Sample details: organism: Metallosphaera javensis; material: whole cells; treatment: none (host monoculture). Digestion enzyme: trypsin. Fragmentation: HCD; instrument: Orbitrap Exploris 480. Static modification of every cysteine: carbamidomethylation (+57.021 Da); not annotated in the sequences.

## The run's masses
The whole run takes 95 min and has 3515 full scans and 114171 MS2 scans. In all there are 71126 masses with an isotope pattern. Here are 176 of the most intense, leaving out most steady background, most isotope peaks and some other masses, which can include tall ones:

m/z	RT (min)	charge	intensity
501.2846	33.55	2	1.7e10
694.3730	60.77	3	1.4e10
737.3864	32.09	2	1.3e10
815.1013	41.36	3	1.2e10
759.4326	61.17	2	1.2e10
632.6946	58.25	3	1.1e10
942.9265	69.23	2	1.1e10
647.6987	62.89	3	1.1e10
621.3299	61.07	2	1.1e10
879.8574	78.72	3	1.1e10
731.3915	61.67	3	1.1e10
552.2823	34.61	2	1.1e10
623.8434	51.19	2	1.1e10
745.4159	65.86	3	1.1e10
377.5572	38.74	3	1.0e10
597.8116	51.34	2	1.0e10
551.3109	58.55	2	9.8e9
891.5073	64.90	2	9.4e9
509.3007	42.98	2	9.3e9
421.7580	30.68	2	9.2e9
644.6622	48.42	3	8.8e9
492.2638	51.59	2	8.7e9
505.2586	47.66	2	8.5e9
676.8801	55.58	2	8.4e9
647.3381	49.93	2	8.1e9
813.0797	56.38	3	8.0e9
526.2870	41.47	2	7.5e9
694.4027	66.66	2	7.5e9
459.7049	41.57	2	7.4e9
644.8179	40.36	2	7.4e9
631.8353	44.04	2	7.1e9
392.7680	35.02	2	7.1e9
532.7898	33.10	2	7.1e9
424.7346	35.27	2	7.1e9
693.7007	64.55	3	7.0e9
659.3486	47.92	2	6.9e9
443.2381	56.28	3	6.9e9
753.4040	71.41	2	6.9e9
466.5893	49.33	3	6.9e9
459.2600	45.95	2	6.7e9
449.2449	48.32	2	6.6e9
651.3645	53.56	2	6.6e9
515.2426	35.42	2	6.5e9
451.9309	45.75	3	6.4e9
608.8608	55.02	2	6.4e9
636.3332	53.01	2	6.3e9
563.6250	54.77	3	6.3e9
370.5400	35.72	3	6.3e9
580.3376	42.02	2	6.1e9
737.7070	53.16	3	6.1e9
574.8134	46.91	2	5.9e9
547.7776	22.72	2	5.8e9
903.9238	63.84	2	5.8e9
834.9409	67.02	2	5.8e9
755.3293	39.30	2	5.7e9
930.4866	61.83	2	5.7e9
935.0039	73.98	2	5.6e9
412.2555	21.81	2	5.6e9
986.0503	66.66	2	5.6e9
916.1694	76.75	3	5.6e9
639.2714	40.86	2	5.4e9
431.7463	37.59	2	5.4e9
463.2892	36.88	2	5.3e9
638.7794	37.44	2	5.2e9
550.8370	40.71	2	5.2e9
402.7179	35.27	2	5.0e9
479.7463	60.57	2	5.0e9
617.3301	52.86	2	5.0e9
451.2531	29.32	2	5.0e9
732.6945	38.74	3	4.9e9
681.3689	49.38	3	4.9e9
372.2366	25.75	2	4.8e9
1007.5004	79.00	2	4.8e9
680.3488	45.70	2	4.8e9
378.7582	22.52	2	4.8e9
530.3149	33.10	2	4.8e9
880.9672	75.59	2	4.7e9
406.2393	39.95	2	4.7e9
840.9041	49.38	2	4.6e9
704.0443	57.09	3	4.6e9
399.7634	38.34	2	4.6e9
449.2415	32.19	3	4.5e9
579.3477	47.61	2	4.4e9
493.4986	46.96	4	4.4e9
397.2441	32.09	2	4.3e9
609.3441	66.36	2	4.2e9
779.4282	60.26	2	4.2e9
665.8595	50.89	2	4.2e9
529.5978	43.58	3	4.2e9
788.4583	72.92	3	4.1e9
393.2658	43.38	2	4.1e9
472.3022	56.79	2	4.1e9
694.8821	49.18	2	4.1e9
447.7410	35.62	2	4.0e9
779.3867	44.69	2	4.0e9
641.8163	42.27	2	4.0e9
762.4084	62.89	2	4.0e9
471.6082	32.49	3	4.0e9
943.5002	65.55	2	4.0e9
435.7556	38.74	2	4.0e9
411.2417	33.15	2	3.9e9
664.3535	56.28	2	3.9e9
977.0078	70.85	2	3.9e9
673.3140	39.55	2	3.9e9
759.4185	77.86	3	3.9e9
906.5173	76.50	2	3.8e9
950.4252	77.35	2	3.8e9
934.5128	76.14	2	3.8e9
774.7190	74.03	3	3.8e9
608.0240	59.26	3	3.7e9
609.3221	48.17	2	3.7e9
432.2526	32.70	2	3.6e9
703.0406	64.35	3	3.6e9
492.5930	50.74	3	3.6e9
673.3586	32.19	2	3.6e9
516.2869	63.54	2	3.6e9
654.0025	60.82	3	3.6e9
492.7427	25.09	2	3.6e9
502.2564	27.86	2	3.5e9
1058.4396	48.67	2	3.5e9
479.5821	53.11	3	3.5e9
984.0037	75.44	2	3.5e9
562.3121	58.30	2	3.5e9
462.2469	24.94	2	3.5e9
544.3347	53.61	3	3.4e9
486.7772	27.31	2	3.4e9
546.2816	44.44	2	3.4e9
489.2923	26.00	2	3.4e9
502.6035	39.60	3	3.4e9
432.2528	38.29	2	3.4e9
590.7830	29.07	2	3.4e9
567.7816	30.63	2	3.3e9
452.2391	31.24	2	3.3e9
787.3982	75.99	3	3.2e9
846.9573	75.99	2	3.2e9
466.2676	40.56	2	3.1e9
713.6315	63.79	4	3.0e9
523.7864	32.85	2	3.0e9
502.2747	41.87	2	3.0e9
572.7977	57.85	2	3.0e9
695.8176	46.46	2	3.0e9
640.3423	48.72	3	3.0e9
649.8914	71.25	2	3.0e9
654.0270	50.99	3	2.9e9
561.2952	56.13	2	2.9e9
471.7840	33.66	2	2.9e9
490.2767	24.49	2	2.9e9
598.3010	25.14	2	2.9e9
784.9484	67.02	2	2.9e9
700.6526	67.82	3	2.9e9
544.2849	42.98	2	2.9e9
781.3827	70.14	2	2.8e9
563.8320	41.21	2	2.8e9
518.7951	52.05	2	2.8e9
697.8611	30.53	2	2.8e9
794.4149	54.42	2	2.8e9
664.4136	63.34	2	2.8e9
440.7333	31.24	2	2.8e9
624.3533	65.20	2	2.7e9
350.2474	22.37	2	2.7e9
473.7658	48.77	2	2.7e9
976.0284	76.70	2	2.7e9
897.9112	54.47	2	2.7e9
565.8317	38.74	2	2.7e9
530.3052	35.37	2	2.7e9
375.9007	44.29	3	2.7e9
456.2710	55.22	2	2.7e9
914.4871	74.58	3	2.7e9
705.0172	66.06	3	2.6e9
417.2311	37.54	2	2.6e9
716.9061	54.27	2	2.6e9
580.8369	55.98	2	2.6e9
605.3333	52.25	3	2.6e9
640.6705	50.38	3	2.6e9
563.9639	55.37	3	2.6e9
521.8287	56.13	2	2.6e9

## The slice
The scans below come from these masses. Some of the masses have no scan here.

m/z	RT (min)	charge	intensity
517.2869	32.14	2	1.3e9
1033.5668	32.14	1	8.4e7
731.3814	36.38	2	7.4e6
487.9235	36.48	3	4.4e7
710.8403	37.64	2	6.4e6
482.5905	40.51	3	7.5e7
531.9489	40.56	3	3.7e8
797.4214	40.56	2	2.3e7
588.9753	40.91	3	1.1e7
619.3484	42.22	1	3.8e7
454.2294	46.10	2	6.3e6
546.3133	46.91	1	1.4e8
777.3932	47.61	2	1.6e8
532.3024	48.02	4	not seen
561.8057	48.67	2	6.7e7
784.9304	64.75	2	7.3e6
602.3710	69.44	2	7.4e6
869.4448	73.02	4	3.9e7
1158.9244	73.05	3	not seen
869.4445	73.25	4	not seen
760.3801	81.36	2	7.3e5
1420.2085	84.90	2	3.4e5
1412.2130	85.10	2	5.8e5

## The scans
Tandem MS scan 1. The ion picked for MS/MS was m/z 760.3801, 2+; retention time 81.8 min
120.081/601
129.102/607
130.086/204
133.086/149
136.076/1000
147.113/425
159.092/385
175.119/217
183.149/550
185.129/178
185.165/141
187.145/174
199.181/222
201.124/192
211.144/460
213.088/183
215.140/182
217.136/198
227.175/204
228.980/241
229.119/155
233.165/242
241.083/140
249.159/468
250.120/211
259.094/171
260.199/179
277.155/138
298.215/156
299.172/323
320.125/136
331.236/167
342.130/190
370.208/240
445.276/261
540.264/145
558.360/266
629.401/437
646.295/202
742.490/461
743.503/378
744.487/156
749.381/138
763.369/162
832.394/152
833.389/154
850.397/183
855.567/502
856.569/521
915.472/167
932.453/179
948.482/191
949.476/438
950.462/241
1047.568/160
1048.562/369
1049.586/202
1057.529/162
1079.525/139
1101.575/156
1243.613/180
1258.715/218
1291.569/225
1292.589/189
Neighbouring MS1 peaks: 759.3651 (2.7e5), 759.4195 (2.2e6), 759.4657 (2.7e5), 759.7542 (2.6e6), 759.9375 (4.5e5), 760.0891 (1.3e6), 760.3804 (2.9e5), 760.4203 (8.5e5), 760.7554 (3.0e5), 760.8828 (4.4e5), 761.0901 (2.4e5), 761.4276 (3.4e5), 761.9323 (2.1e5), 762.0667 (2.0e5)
Assignments: -
Candidate peptides: none found
Seems to contain ions of: NYKEDLSVEETILLALNALK/3 at m/z 759.42, with 147.11 y1; 260.20 y2; 331.24 y3; 445.28 y4; 558.36 y5; 629.40 y6; 850.40 b7; 855.57 y8

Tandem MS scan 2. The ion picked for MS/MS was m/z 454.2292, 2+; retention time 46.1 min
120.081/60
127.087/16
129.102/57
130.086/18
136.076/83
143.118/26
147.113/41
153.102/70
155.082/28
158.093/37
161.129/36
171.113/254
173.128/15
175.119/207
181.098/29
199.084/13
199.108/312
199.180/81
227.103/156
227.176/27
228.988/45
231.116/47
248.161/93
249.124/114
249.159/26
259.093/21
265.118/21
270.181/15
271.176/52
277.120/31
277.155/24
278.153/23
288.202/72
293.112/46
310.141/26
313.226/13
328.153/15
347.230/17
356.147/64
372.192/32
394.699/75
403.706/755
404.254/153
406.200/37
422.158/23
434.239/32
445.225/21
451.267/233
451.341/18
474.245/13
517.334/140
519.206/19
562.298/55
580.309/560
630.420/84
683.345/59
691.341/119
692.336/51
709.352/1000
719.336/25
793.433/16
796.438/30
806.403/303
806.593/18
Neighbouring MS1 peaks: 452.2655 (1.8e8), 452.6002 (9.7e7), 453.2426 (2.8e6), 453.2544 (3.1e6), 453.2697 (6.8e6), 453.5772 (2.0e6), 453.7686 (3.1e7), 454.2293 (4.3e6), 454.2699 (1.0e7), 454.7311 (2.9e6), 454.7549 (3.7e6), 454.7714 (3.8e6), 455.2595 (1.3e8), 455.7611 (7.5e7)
Assignments: 175.12 y1 +R; 288.20 y2 +L; 451.27 y3 +Y; 580.31 y4 +E; 709.35 y5 +E; 806.40 y6 +P; 403.71 y6^2; 199.11 b2 +TP; 328.15 b3 +E; 158.09 y1-17; 271.18 y2-17; 434.24 y3-17; 562.30 y4-18; 691.34 y5-18; 394.70 y6-18^2; 181.10 b2-18; 310.14 b3-18; 171.11 a2; 445.23 p-18^2; 227.10 int. PE; 249.16 int. YL-28; 259.09 int. EE; 265.12 int. EY-28; 277.16 int. YL; 293.11 int. EY; 356.15 int. PEE; 406.20 int. EYL; 422.16 int. EEY; 519.21 int. PEEY; 136.08 Y immonium
Candidate peptides: {"TPEEYLR": 0.99}

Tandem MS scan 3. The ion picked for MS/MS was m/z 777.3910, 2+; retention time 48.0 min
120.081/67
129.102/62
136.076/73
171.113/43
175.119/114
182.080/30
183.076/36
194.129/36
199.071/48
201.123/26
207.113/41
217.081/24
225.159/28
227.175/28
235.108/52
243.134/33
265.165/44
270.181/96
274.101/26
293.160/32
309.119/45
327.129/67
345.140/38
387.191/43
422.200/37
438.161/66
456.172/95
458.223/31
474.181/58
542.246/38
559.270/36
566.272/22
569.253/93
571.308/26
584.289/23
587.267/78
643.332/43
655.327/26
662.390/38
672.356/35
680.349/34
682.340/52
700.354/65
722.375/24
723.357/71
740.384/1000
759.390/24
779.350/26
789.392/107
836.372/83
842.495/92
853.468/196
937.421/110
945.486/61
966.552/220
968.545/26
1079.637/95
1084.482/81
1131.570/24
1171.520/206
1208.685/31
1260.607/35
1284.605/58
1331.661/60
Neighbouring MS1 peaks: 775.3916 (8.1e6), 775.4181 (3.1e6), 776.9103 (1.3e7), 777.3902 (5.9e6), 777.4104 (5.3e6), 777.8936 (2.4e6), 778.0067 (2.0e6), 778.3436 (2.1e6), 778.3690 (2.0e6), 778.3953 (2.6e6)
Assignments: 175.12 y1 +R; 779.35 y7; 836.37 y8 +G; 937.42 y9 +T; 1084.48 y10 +F; 1171.52 y11 +S; 1284.61 y12 +I; 171.11 b2 +IG; 270.18 b3 +V; 120.08 F immonium
Candidate peptides: {"IGVISFTGSTETGER": 0.99}
Probable co-eluting peptide: EAGSEILIPPSFHR/2 at m/z 776.91, with 345.14 b4; 474.18 b5; 587.27 b6; 643.33 y5; 700.35 b7; 740.38 y6; 853.47 y7; 966.55 y8; 1079.64 y9; 1208.69 y10

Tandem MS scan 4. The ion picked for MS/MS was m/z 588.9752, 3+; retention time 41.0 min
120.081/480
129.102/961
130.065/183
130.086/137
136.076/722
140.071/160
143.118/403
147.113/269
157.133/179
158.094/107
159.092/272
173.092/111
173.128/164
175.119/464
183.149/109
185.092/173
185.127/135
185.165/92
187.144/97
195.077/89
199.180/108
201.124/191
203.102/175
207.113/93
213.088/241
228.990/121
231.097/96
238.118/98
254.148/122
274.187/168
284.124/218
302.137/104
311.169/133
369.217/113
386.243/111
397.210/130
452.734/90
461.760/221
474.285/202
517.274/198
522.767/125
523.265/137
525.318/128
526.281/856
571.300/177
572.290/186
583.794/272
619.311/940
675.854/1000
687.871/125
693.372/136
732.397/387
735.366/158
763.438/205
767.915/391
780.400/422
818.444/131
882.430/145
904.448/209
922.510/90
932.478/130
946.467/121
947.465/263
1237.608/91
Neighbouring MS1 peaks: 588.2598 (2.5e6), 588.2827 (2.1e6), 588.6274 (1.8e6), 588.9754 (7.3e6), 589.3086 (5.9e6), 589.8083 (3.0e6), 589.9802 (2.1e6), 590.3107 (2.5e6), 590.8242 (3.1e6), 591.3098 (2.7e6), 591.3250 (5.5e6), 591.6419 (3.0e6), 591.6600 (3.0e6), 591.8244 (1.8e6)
Assignments: 175.12 y1 +R; 693.37 y6; 780.40 y7 +S; 922.51 y8 +K[+14.0157]; 461.76 y8^2; 526.28 y9^2 +E; 583.79 y10^2 +D; 1237.61 y11 +A; 619.31 y11^2; 675.85 y12^2 +L; 732.40 y13^2 +L; 767.92 y14^2 +A; 818.44 y15^2 +T; 231.10 b2 +ET; 302.14 b3 +A; 158.09 y1-17; 517.27 y9-18^2; 213.09 b2-18; 284.12 b3-18; 397.21 b4-18; 203.10 a2; 157.13 int. AL-28; 173.09 int. TA; 185.13 int. AL; 120.08 F immonium
Candidate peptides: {"ETALLADEK[+14.0157]SGFSNIR": 0.90}

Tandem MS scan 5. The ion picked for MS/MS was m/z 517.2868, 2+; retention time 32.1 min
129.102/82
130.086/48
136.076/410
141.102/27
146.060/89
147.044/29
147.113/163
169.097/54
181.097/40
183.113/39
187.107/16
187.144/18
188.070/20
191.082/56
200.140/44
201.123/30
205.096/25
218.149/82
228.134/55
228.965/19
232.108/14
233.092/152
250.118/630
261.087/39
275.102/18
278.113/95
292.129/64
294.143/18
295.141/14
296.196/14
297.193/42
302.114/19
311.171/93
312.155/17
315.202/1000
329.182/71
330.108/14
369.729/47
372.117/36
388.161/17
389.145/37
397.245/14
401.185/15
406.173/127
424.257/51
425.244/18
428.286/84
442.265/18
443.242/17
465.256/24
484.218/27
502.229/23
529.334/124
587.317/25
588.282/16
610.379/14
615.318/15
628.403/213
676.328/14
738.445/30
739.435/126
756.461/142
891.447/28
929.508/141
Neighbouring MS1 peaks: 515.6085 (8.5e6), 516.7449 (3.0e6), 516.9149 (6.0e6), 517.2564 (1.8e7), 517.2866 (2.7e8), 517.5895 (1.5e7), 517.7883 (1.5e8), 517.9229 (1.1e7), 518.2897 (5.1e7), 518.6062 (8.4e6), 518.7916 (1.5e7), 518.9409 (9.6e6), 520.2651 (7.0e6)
Assignments: 147.11 y1 +K; 218.15 y2 +A; 315.20 y3 +P; 428.29 y4 +I; 529.33 y5 +T; 628.40 y6 +V; 756.46 y7 +Q; 278.11 b2 +NY; 406.17 b3 +Q; 129.10 y1-18; 130.09 y1-17; 200.14 y2-18; 201.12 y2-17; 297.19 y3-18; 738.45 y7-18; 739.44 y7-17; 369.73 y7-18^2; 261.09 b2-17; 388.16 b3-18; 389.15 b3-17; 588.28 b5-18; 250.12 a2; 141.10 int. PA-28; 169.10 int. PA; 228.13 int. QV; 292.13 int. YQ; 311.17 int. QVT-18; 329.18 int. QVT; 442.27 int. QVTI; 136.08 Y immonium
Candidate peptides: {"NYQVTIPAK": 0.99}

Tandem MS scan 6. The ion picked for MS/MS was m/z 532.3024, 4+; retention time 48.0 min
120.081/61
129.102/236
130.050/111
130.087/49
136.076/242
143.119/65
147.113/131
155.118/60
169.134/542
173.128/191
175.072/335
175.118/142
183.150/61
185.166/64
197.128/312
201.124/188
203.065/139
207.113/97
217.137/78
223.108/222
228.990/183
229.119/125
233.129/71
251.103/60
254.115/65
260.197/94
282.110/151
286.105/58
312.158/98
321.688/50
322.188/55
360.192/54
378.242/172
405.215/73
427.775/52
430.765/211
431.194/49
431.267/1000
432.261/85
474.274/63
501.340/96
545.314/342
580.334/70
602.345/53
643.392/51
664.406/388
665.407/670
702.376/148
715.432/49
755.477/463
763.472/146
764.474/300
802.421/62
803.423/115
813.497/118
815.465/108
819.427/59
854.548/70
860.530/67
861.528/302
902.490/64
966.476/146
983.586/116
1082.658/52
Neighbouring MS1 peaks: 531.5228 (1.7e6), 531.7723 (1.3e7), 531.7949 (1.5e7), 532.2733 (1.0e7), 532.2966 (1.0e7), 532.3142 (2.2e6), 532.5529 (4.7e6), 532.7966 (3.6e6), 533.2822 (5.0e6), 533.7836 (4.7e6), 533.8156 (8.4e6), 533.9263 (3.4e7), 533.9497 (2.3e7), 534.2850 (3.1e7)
Assignments: 175.12 y1 +R; 432.26 y3 +EK; 755.48 y6 +PII; 378.24 y6^2; 854.55 y7 +V; 427.78 y7^2; 983.59 y8 +E; 1082.66 y9 +V; 474.27 b4; 545.31 b5 +A; 321.69 b6^2 +P
Candidate peptides: {"KTLMAPVDSTVEVPIIEKR": 0.99}
Probable co-eluting peptide: DSPVYLQLK/2 at m/z 531.79, with 147.11 y1; 203.07 b2; 260.20 y2; 501.34 y4; 664.41 y5; 763.47 y6; 860.53 y7

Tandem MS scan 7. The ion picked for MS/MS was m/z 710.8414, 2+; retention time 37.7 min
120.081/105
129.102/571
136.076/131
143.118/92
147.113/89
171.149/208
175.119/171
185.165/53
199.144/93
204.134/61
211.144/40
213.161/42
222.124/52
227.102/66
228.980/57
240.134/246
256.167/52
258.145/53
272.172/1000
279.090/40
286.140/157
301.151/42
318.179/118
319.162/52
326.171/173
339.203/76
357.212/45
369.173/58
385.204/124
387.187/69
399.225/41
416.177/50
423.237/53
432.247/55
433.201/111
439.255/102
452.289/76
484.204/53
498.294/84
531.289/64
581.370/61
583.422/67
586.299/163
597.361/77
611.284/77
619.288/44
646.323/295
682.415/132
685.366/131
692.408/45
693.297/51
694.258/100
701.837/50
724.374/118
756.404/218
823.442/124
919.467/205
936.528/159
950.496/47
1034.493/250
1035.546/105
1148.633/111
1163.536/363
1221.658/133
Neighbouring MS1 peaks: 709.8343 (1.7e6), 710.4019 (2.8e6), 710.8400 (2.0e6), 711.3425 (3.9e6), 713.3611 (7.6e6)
Assignments: 175.12 y1 +R; 423.24 y3 +FT; 586.30 y4 +Y; 685.37 y5 +V; 756.40 y6 +A; 919.47 y7 +Y; 1034.49 y8 +D; 1163.54 y9 +E; 646.32 y10^2 +K; 258.15 b2 +EK; 387.19 b3 +E; 240.13 b2-18; 369.17 b3-18; 484.20 b4-18; 701.84 p-18^2; 120.08 F immonium; 136.08 Y immonium
Candidate peptides: {"EKEDYAVYFTR": 0.99}

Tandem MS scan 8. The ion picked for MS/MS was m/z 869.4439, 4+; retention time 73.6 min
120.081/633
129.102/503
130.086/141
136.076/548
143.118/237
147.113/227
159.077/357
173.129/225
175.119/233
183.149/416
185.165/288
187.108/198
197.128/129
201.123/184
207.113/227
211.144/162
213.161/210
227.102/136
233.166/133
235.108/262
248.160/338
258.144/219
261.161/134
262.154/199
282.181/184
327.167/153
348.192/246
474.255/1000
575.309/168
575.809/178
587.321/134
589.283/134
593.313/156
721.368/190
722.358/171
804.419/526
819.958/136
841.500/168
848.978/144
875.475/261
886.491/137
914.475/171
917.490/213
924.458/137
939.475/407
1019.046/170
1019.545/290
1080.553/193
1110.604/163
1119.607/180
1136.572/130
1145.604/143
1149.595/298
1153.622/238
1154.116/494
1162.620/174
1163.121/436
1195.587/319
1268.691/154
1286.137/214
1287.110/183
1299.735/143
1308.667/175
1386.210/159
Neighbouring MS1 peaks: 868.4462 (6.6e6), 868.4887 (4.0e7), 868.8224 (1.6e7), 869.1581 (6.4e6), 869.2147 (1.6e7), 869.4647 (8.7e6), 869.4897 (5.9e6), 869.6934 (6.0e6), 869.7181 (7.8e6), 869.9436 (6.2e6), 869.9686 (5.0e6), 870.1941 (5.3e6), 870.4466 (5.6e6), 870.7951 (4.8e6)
Assignments: -
Candidate peptides: no reliable match

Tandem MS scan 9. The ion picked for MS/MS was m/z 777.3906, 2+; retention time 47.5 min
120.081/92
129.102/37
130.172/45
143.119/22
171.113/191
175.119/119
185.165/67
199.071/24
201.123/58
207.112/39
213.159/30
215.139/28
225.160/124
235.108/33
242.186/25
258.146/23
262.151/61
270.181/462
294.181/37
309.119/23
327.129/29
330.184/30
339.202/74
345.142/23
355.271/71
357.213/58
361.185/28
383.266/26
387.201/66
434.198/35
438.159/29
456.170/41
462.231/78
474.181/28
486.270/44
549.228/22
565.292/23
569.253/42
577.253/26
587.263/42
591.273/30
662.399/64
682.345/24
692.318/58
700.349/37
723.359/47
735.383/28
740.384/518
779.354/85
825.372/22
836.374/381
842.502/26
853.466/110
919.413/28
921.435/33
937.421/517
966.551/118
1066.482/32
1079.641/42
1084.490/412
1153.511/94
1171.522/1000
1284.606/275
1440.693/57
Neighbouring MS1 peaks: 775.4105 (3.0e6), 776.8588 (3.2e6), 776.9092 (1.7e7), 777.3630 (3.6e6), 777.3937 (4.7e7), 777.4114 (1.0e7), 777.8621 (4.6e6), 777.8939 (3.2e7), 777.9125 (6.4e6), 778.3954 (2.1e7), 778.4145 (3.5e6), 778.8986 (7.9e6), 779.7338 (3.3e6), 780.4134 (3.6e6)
Same precursor as scan 3 and at about the same time. The peaks in common include that scan's b3, y1, y7, y8, y9, y10, y11 and y12.
Assignments: 175.12 y1 +R; 361.19 y3 +GE; 462.23 y4 +T; 591.27 y5 +E; 692.32 y6 +T; 779.35 y7 +S; 836.37 y8 +G; 937.42 y9 +T; 1084.49 y10 +F; 1171.52 y11 +S; 1284.61 y12 +I; 1440.69 y14 +GV; 171.11 b2 +IG; 270.18 b3 +V; 383.27 b4 +I; 919.41 y9-18; 1066.48 y10-18; 1153.51 y11-18; 143.12 a2; 242.19 a3; 355.27 a4; 185.17 int. VI-28; 201.12 int. IS; 207.11 int. SF-28; 213.16 int. VI; 235.11 int. SF; 357.21 int. GVIS; 120.08 F immonium
Candidate peptides: {"IGVISFTGSTETGER": 0.99}
Probable co-eluting peptide: EAGSEILIPPSFHR/2 at m/z 776.91, with 345.14 b4; 474.18 b5; 587.26 b6; 700.35 b7; 740.38 y6; 853.47 y7; 966.55 y8; 1079.64 y9

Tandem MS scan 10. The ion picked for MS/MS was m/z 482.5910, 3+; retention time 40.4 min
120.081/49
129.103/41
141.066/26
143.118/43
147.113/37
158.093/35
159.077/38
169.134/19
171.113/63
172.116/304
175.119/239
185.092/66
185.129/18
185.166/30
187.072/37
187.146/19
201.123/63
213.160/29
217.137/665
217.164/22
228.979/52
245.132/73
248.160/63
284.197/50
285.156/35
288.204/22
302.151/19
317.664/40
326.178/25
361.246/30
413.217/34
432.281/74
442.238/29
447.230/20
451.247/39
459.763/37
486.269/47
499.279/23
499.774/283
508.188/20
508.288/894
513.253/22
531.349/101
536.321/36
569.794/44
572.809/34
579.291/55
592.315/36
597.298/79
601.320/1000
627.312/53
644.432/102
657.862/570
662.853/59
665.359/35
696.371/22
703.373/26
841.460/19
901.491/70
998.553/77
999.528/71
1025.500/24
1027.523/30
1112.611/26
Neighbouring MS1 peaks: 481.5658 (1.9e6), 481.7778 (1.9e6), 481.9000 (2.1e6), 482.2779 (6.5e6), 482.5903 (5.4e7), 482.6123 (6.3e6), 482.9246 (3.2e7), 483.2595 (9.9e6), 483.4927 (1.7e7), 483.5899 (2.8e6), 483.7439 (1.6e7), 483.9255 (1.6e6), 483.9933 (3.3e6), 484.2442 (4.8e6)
Assignments: 175.12 y1 +R; 288.20 y2 +I; 536.32 y4 +FT; 665.36 y5 +E; 459.76 y7^2 +PR; 508.29 y8^2 +P; 572.81 y9^2 +E; 601.32 y10^2 +G; 657.86 y11^2 +L; 245.13 b2 +ML; 302.15 b3 +G; 158.09 y1-17; 901.49 y7-17; 451.25 y7-17^2; 499.28 y8-18^2; 499.77 y8-17^2; 592.32 y10-18^2; 217.14 a2; 143.12 int. LG-28; 159.08 int. GE-28; 171.11 int. LG; 187.07 int. GE; 120.08 F immonium
Candidate peptides: {"MLGEPPREFTIR": 0.99}

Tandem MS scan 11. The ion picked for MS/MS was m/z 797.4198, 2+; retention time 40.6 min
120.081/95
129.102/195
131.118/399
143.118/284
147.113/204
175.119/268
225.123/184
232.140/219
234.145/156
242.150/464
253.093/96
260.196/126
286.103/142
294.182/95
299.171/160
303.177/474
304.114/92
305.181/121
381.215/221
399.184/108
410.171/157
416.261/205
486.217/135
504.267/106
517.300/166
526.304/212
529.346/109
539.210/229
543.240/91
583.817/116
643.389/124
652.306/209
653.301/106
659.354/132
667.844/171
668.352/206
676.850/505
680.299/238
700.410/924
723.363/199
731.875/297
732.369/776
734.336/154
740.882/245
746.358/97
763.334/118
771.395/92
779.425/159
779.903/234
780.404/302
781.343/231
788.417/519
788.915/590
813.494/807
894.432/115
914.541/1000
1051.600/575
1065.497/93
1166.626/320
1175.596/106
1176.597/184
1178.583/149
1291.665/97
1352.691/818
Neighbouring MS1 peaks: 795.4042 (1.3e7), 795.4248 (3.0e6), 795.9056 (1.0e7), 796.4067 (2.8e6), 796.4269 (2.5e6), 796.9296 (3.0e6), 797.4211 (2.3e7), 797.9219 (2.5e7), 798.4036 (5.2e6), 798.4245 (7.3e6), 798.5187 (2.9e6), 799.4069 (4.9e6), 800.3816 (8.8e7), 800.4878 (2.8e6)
Assignments: 175.12 y1 +R; 232.14 y2 +G; 303.18 y3 +A; 416.26 y4 +I; 529.35 y5 +L; 643.39 y6 +N; 700.41 y7 +G; 813.49 y8 +L; 914.54 y9 +T; 1051.60 y10 +H; 526.30 y10^2; 1166.63 y11 +D; 583.82 y11^2; 1352.69 y13 +GE; 676.85 y13^2; 740.88 y14^2 +Q; 242.15 b2 +IQ; 299.17 b3 +G; 543.24 b5 +ED; 680.30 b6 +H; 781.34 b7 +T; 894.43 b8 +L; 1065.50 b10 +GN; 1178.58 b11 +L; 1291.67 b12 +I; 517.30 y10-18^2; 667.84 y13-18^2; 731.88 y14-18^2; 732.37 y14-17^2; 225.12 b2-17; 763.33 b7-18; 652.31 a6; 788.42 p-18^2; 253.09 int. DH; 788.92 p-18^2+i
Candidate peptides: {"IQGEDHTLGNLIAGR": 0.99}

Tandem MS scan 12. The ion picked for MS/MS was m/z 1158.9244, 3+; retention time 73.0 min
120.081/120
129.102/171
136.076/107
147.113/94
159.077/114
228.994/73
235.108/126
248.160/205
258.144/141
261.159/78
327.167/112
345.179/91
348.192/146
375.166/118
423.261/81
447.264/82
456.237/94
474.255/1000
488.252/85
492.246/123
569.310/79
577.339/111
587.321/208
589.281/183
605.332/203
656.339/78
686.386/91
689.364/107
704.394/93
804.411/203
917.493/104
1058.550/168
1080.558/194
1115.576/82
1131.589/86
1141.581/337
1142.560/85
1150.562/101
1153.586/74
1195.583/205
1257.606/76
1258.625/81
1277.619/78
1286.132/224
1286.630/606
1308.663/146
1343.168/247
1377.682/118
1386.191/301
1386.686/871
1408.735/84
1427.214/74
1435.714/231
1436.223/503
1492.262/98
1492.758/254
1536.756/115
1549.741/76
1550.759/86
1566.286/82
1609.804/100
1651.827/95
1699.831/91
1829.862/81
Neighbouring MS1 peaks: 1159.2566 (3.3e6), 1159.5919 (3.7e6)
Assignments: -
Candidate peptides: unidentified

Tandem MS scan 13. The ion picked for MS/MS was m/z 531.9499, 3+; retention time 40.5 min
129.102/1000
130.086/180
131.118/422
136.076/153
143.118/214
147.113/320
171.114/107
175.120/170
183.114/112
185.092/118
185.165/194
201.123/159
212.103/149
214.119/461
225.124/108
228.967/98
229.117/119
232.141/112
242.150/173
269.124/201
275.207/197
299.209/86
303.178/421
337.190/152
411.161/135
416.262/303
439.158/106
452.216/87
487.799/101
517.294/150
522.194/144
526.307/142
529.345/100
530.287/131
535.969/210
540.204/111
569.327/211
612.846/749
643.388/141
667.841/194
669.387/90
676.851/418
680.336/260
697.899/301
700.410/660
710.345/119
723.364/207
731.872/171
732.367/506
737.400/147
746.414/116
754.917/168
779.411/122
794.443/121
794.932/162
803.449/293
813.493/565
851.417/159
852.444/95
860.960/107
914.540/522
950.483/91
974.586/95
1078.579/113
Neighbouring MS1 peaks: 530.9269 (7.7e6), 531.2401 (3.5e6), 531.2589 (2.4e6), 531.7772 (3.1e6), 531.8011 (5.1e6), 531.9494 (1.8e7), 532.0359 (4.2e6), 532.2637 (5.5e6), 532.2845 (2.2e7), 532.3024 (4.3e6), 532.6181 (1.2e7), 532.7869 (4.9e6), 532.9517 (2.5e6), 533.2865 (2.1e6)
Same neutral mass as scan 11, at another charge and at about the same time. Shared peaks include scan 11's y4, y5, y6, y7, y8, y9, y10^2 and y13^2.
Assignments: 175.12 y1 +R; 232.14 y2 +G; 303.18 y3 +A; 416.26 y4 +I; 529.35 y5 +L; 643.39 y6 +N; 700.41 y7 +G; 813.49 y8 +L; 914.54 y9 +T; 526.31 y10^2 +H; 676.85 y13^2 +GED; 242.15 b2 +IQ; 517.29 y10-18^2; 667.84 y13-18^2; 731.87 y14-18^2; 732.37 y14-17^2; 225.12 b2-17; 439.16 int. GEDH
Candidate peptides: {"IQGEDHTLGNLIAGR": 0.99}

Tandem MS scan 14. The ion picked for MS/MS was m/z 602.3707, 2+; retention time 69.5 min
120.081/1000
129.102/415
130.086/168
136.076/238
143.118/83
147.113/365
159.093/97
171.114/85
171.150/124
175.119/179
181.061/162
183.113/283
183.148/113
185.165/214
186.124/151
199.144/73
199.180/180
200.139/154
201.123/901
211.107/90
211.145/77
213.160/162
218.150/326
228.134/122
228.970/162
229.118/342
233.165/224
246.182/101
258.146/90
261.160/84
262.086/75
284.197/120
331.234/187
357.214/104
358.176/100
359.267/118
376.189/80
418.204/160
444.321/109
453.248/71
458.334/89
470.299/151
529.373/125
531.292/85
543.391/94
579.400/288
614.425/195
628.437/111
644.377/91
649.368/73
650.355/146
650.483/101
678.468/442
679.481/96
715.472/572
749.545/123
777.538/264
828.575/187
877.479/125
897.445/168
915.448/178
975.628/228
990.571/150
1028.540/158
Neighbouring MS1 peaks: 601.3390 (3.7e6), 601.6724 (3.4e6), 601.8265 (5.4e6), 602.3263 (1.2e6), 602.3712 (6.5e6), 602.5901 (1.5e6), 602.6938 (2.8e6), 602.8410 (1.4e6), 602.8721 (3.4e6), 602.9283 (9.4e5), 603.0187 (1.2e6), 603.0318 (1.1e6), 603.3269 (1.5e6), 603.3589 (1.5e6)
Assignments: 147.11 y1 +K; 246.18 y2 +V; 359.27 y3 +L; 458.33 y4 +V; 529.37 y5 +A; 628.44 y6 +V; 715.47 y7 +S; 975.63 y9 +FL; 229.12 b2 +EV; 376.19 b3 +F; 129.10 y1-18; 130.09 y1-17; 211.11 b2-18; 358.18 b3-18; 201.12 a2; 258.15 int. SVA; 284.20 int. AVL; 357.21 int. SVAV; 120.08 F immonium
Candidate peptides: {"EVFLSVAVLVK": 0.99}

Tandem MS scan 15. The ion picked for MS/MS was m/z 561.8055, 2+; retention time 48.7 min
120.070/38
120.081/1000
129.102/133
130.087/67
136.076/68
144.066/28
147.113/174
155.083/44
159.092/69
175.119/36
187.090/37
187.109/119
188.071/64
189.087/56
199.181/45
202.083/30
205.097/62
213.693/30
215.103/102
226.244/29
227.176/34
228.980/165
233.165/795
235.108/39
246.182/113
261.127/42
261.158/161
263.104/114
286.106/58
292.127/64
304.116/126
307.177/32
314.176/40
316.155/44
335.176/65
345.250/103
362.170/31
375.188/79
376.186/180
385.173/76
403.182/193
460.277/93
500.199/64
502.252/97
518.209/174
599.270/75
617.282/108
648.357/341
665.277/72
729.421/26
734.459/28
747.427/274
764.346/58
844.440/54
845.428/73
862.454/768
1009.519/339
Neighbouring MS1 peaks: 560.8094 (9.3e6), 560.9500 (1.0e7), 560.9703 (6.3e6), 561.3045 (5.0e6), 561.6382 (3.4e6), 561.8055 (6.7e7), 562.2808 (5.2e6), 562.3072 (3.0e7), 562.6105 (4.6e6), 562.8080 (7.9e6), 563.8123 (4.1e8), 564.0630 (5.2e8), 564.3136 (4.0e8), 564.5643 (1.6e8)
Assignments: 147.11 y1 +K; 246.18 y2 +V; 345.25 y3 +V; 460.28 y4 +D; 648.36 y6 +ST; 747.43 y7 +V; 862.45 y8 +D; 1009.52 y9 +F; 261.16 b2 +IF; 376.19 b3 +D; 129.10 y1-18; 130.09 y1-17; 729.42 y7-18; 844.44 y8-18; 845.43 y8-17; 233.17 a2; 187.11 int. VS; 189.09 int. ST; 215.10 int. DV; 235.11 int. FD-28; 263.10 int. FD; 286.11 int. STD-18; 304.12 int. STD; 362.17 int. FDV; 403.18 int. DVST; 120.08 F immonium
Candidate peptides: {"IFDVSTDVVK": 0.99}

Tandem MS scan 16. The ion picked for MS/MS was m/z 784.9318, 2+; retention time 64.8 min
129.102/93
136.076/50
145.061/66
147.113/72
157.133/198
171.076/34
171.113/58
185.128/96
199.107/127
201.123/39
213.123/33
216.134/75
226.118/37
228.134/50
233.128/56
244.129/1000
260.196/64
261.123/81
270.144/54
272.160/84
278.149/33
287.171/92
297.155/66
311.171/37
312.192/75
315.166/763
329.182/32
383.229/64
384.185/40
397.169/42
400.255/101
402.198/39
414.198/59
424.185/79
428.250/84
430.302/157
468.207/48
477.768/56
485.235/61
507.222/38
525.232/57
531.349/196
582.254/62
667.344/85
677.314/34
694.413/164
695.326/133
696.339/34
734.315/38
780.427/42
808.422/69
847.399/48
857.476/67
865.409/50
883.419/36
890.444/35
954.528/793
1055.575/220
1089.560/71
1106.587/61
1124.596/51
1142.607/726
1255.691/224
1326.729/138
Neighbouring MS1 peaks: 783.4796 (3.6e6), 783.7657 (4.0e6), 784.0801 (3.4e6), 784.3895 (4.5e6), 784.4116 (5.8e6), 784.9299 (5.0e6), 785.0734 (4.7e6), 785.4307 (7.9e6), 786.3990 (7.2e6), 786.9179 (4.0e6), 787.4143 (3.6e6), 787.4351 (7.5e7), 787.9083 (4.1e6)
Assignments: -
Candidate peptides: unidentified

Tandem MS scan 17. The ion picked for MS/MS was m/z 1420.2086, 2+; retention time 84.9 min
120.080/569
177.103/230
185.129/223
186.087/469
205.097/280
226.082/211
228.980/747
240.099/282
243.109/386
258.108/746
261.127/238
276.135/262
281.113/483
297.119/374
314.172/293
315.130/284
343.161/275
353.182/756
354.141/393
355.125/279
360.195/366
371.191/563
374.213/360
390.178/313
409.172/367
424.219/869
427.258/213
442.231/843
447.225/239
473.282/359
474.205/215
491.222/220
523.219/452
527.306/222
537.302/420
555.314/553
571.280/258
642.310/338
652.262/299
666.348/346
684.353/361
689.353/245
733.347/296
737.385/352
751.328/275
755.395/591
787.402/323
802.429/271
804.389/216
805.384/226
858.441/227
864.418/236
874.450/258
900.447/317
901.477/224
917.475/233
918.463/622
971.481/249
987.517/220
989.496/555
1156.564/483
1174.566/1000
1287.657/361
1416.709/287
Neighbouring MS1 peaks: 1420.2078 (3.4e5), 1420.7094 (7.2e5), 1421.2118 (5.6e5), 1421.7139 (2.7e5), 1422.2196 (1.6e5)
Assignments: 281.11 y2 +FD; 409.17 y4 +AG; 523.22 y5 +N; 652.26 y6 +E; 751.33 y7 +V; 864.42 y8 +L; 258.11 b2 +EQ; 371.19 b3 +L; 442.23 b4 +A; 555.31 b5 +I; 684.35 b6 +E; 755.40 b7 +A; 918.46 b8 +Y; 989.50 b9 +A; 1174.57 b11 +NA; 1287.66 b12 +L; 1416.71 b13 +E; 240.10 b2-18; 353.18 b3-18; 424.22 b4-18; 537.30 b5-18; 666.35 b6-18; 737.39 b7-18; 900.45 b8-18; 971.48 b9-18; 1156.56 b11-18; 177.10 int. GF-28; 185.13 int. LA; 186.09 int. AN; 205.10 int. GF; 243.11 int. NAG; 261.13 int. M[+15.9949]I; 276.14 int. AGF; 297.12 int. ENA-18; 314.17 int. AIE; 315.13 int. ENA; 343.16 int. VEN; 360.20 int. LVM[+15.9949]; 374.21 int. M[+15.9949]IL; 390.18 int. NAGF; 427.26 int. LAIE; 447.23 int. SLVM[+15.9949]; 473.28 int. LVM[+15.9949]I; 120.08 F immonium
Candidate peptides: {"EQLAIEAYANALESLVM[+15.9949]ILVENAGFD": 0.99}

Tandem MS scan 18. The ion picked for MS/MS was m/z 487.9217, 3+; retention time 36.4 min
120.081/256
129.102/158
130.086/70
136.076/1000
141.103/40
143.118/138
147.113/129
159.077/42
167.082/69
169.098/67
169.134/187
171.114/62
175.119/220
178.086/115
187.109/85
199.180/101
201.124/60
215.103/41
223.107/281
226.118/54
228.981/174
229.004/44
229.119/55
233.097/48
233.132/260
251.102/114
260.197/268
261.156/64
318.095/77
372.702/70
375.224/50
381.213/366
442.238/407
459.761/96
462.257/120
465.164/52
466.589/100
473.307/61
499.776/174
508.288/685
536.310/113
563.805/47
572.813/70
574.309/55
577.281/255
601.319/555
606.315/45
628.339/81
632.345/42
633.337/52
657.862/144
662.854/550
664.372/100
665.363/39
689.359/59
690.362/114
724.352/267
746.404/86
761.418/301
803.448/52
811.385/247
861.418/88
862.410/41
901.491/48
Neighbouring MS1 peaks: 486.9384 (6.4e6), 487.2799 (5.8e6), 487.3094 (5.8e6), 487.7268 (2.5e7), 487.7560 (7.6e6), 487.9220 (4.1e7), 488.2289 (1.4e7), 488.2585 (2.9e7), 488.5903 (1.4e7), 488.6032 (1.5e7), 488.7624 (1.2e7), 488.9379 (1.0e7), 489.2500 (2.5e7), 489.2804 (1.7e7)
Relative to scan 10, the neutral mass is about 15.99 Da heavier. Shared peaks include scan 10's y1, y5, y7^2, y8^2, y9^2, y10^2 and y11^2.
Assignments: 175.12 y1 +R; 665.36 y5; 459.76 y7^2 +PR; 508.29 y8^2 +P; 572.81 y9^2 +E; 601.32 y10^2 +G; 657.86 y11^2 +L; 803.45 y6-18; 901.49 y7-17; 499.78 y8-17^2; 563.81 y9-18^2; 233.13 a2; 466.59 p-64^3; 120.08 F immonium
Candidate peptides: {"M[+15.9949]LGEPPREFTIR": 0.99}

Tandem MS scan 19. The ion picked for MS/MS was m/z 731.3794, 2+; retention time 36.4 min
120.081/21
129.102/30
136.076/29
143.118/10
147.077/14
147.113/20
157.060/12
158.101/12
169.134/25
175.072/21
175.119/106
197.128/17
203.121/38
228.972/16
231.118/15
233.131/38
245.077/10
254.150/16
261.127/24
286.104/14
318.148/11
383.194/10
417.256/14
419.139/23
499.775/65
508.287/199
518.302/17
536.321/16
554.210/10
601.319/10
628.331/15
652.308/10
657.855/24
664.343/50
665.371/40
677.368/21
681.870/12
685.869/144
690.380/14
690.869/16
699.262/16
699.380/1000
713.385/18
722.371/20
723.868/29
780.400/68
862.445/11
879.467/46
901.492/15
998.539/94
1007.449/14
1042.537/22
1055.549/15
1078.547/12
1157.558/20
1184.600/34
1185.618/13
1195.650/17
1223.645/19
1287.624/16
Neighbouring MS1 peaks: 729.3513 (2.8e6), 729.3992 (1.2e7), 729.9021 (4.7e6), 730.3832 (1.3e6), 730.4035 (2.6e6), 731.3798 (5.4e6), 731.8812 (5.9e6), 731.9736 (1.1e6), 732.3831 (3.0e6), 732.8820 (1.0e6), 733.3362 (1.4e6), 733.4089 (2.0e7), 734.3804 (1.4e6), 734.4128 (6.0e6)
The same neutral mass as scan 18, at another charge and at about the same time. Recurring here: scan 18's y1, y8^2 and y10^2.
Assignments: 175.12 y1 +R; 536.32 y4 +FTI; 508.29 y8^2; 601.32 y10^2 +GE; 261.13 b2 +M[+15.9949]L; 318.15 b3 +G; 901.49 y7-17; 998.54 y8-17; 499.78 y8-17^2; 1184.60 y10-17; 197.13 b2-64; 254.15 b3-64; 383.19 b4-64; 862.45 b8-64; 1223.65 b11-64; 233.13 a2; 699.38 p-64^2; 722.37 p-18^2; 120.08 F immonium
Candidate peptides: {"M[+15.9949]LGEPPREFTIR": 0.99}

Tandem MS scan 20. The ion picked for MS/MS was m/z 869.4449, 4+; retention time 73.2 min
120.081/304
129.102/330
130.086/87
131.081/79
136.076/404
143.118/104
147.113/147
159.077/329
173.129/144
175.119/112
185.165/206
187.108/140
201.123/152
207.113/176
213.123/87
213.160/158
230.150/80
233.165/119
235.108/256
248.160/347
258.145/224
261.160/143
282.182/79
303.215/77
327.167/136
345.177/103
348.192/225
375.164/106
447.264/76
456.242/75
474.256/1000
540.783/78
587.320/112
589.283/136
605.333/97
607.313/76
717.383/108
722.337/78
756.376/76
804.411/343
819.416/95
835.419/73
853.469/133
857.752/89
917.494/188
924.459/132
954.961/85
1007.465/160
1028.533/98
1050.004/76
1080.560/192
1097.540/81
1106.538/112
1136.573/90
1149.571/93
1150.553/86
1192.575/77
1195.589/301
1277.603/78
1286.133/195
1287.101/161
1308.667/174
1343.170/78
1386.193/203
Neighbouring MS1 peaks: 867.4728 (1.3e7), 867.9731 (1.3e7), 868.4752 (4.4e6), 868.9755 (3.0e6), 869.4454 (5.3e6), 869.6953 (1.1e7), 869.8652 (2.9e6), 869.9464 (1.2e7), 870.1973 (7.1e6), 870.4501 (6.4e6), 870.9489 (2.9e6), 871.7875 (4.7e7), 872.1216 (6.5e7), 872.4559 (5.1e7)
Assignments: -
Candidate peptides: none found

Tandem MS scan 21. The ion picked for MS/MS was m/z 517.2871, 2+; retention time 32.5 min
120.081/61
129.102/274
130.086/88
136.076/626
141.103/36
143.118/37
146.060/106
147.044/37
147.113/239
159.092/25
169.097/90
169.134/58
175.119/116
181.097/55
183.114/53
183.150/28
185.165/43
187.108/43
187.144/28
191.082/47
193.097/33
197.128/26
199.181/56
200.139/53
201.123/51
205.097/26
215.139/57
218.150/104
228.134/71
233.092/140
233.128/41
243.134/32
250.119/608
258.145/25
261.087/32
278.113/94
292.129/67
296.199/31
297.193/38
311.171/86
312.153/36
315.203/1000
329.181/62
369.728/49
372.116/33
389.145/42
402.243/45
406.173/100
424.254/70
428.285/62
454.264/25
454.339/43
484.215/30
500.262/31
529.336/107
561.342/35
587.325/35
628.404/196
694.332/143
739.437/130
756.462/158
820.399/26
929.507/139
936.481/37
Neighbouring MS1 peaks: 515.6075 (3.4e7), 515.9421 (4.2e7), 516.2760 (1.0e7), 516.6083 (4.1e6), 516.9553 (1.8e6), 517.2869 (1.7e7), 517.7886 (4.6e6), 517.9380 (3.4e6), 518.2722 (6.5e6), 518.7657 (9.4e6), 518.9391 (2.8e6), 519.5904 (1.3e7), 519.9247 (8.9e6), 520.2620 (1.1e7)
Same precursor as scan 5 and at about the same time. Recurring here: scan 5's b3, y1, y2, y3, y4, y5, y6 and y7.
Assignments: 147.11 y1 +K; 218.15 y2 +A; 315.20 y3 +P; 428.29 y4 +I; 529.34 y5 +T; 628.40 y6 +V; 756.46 y7 +Q; 278.11 b2 +NY; 406.17 b3 +Q; 129.10 y1-18; 130.09 y1-17; 200.14 y2-18; 201.12 y2-17; 297.19 y3-18; 739.44 y7-17; 369.73 y7-18^2; 261.09 b2-17; 389.15 b3-17; 250.12 a2; 141.10 int. PA-28; 169.10 int. PA; 187.14 int. TI-28; 197.13 int. TI-18; 215.14 int. TI; 228.13 int. QV; 292.13 int. YQ; 311.17 int. QVT-18; 329.18 int. QVT; 136.08 Y immonium
Candidate peptides: {"NYQVTIPAK": 0.99}

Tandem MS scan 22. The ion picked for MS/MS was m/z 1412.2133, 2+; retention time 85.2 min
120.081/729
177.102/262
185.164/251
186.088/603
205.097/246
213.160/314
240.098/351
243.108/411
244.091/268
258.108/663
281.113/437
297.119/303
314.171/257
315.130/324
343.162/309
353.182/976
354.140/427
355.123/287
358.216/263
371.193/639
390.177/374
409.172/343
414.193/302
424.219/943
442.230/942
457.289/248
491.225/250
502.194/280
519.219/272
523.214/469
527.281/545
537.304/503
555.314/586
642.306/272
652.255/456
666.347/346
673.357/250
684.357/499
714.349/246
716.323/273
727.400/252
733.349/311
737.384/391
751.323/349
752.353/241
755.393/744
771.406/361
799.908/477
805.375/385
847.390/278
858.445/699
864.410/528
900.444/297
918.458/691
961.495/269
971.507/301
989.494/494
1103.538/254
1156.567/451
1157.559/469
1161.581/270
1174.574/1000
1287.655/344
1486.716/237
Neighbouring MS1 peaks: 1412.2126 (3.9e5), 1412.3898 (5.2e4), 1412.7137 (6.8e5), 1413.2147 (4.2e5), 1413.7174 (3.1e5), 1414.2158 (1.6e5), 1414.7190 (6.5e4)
Relative to scan 17, the neutral mass is about 15.99 Da lighter. Shared peaks include that scan's b11, b12, y2, y4, y5, y6, y7 and y8.
Assignments: 281.11 y2 +FD; 409.17 y4 +AG; 523.21 y5 +N; 652.26 y6 +E; 751.32 y7 +V; 864.41 y8 +L; 258.11 b2 +EQ; 371.19 b3 +L; 442.23 b4 +A; 555.31 b5 +I; 684.36 b6 +E; 755.39 b7 +A; 918.46 b8 +Y; 989.49 b9 +A; 1103.54 b10 +N; 1174.57 b11 +A; 1287.66 b12 +L; 847.39 y8-17; 240.10 b2-18; 353.18 b3-18; 424.22 b4-18; 537.30 b5-18; 666.35 b6-18; 737.38 b7-18; 900.44 b8-18; 1156.57 b11-18; 1486.72 b14-17; 727.40 a7; 961.50 a9; 177.10 int. GF-28; 185.16 int. LV-28; 186.09 int. AN; 205.10 int. GF; 213.16 int. LV; 243.11 int. NAG; 244.09 int. EN; 297.12 int. ENA-18; 314.17 int. AIE; 315.13 int. ENA; 343.16 int. VEN; 358.22 int. MIL; 390.18 int. NAGF; 120.08 F immonium
Candidate peptides: {"EQLAIEAYANALESLVMILVENAGFD": 0.99}

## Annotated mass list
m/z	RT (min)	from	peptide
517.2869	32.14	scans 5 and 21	NYQVTIPAK
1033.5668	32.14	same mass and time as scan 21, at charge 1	NYQVTIPAK
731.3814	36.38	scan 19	M[+15.9949]LGEPPREFTIR
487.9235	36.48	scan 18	M[+15.9949]LGEPPREFTIR
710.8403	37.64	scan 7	EKEDYAVYFTR
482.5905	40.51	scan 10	MLGEPPREFTIR
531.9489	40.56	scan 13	IQGEDHTLGNLIAGR
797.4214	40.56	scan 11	IQGEDHTLGNLIAGR
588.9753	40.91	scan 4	ETALLADEK[+14.0157]SGFSNIR
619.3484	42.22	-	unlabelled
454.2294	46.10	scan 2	TPEEYLR
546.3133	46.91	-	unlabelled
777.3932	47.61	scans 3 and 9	IGVISFTGSTETGER
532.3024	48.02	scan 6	KTLMAPVDSTVEVPIIEKR
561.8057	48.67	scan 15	IFDVSTDVVK
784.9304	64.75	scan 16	unlabelled
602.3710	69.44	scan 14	EVFLSVAVLVK
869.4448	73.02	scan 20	unlabelled
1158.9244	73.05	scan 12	unlabelled
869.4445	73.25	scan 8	unlabelled
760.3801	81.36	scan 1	unlabelled
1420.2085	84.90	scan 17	EQLAIEAYANALESLVM[+15.9949]ILVENAGFD
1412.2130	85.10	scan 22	EQLAIEAYANALESLVMILVENAGFD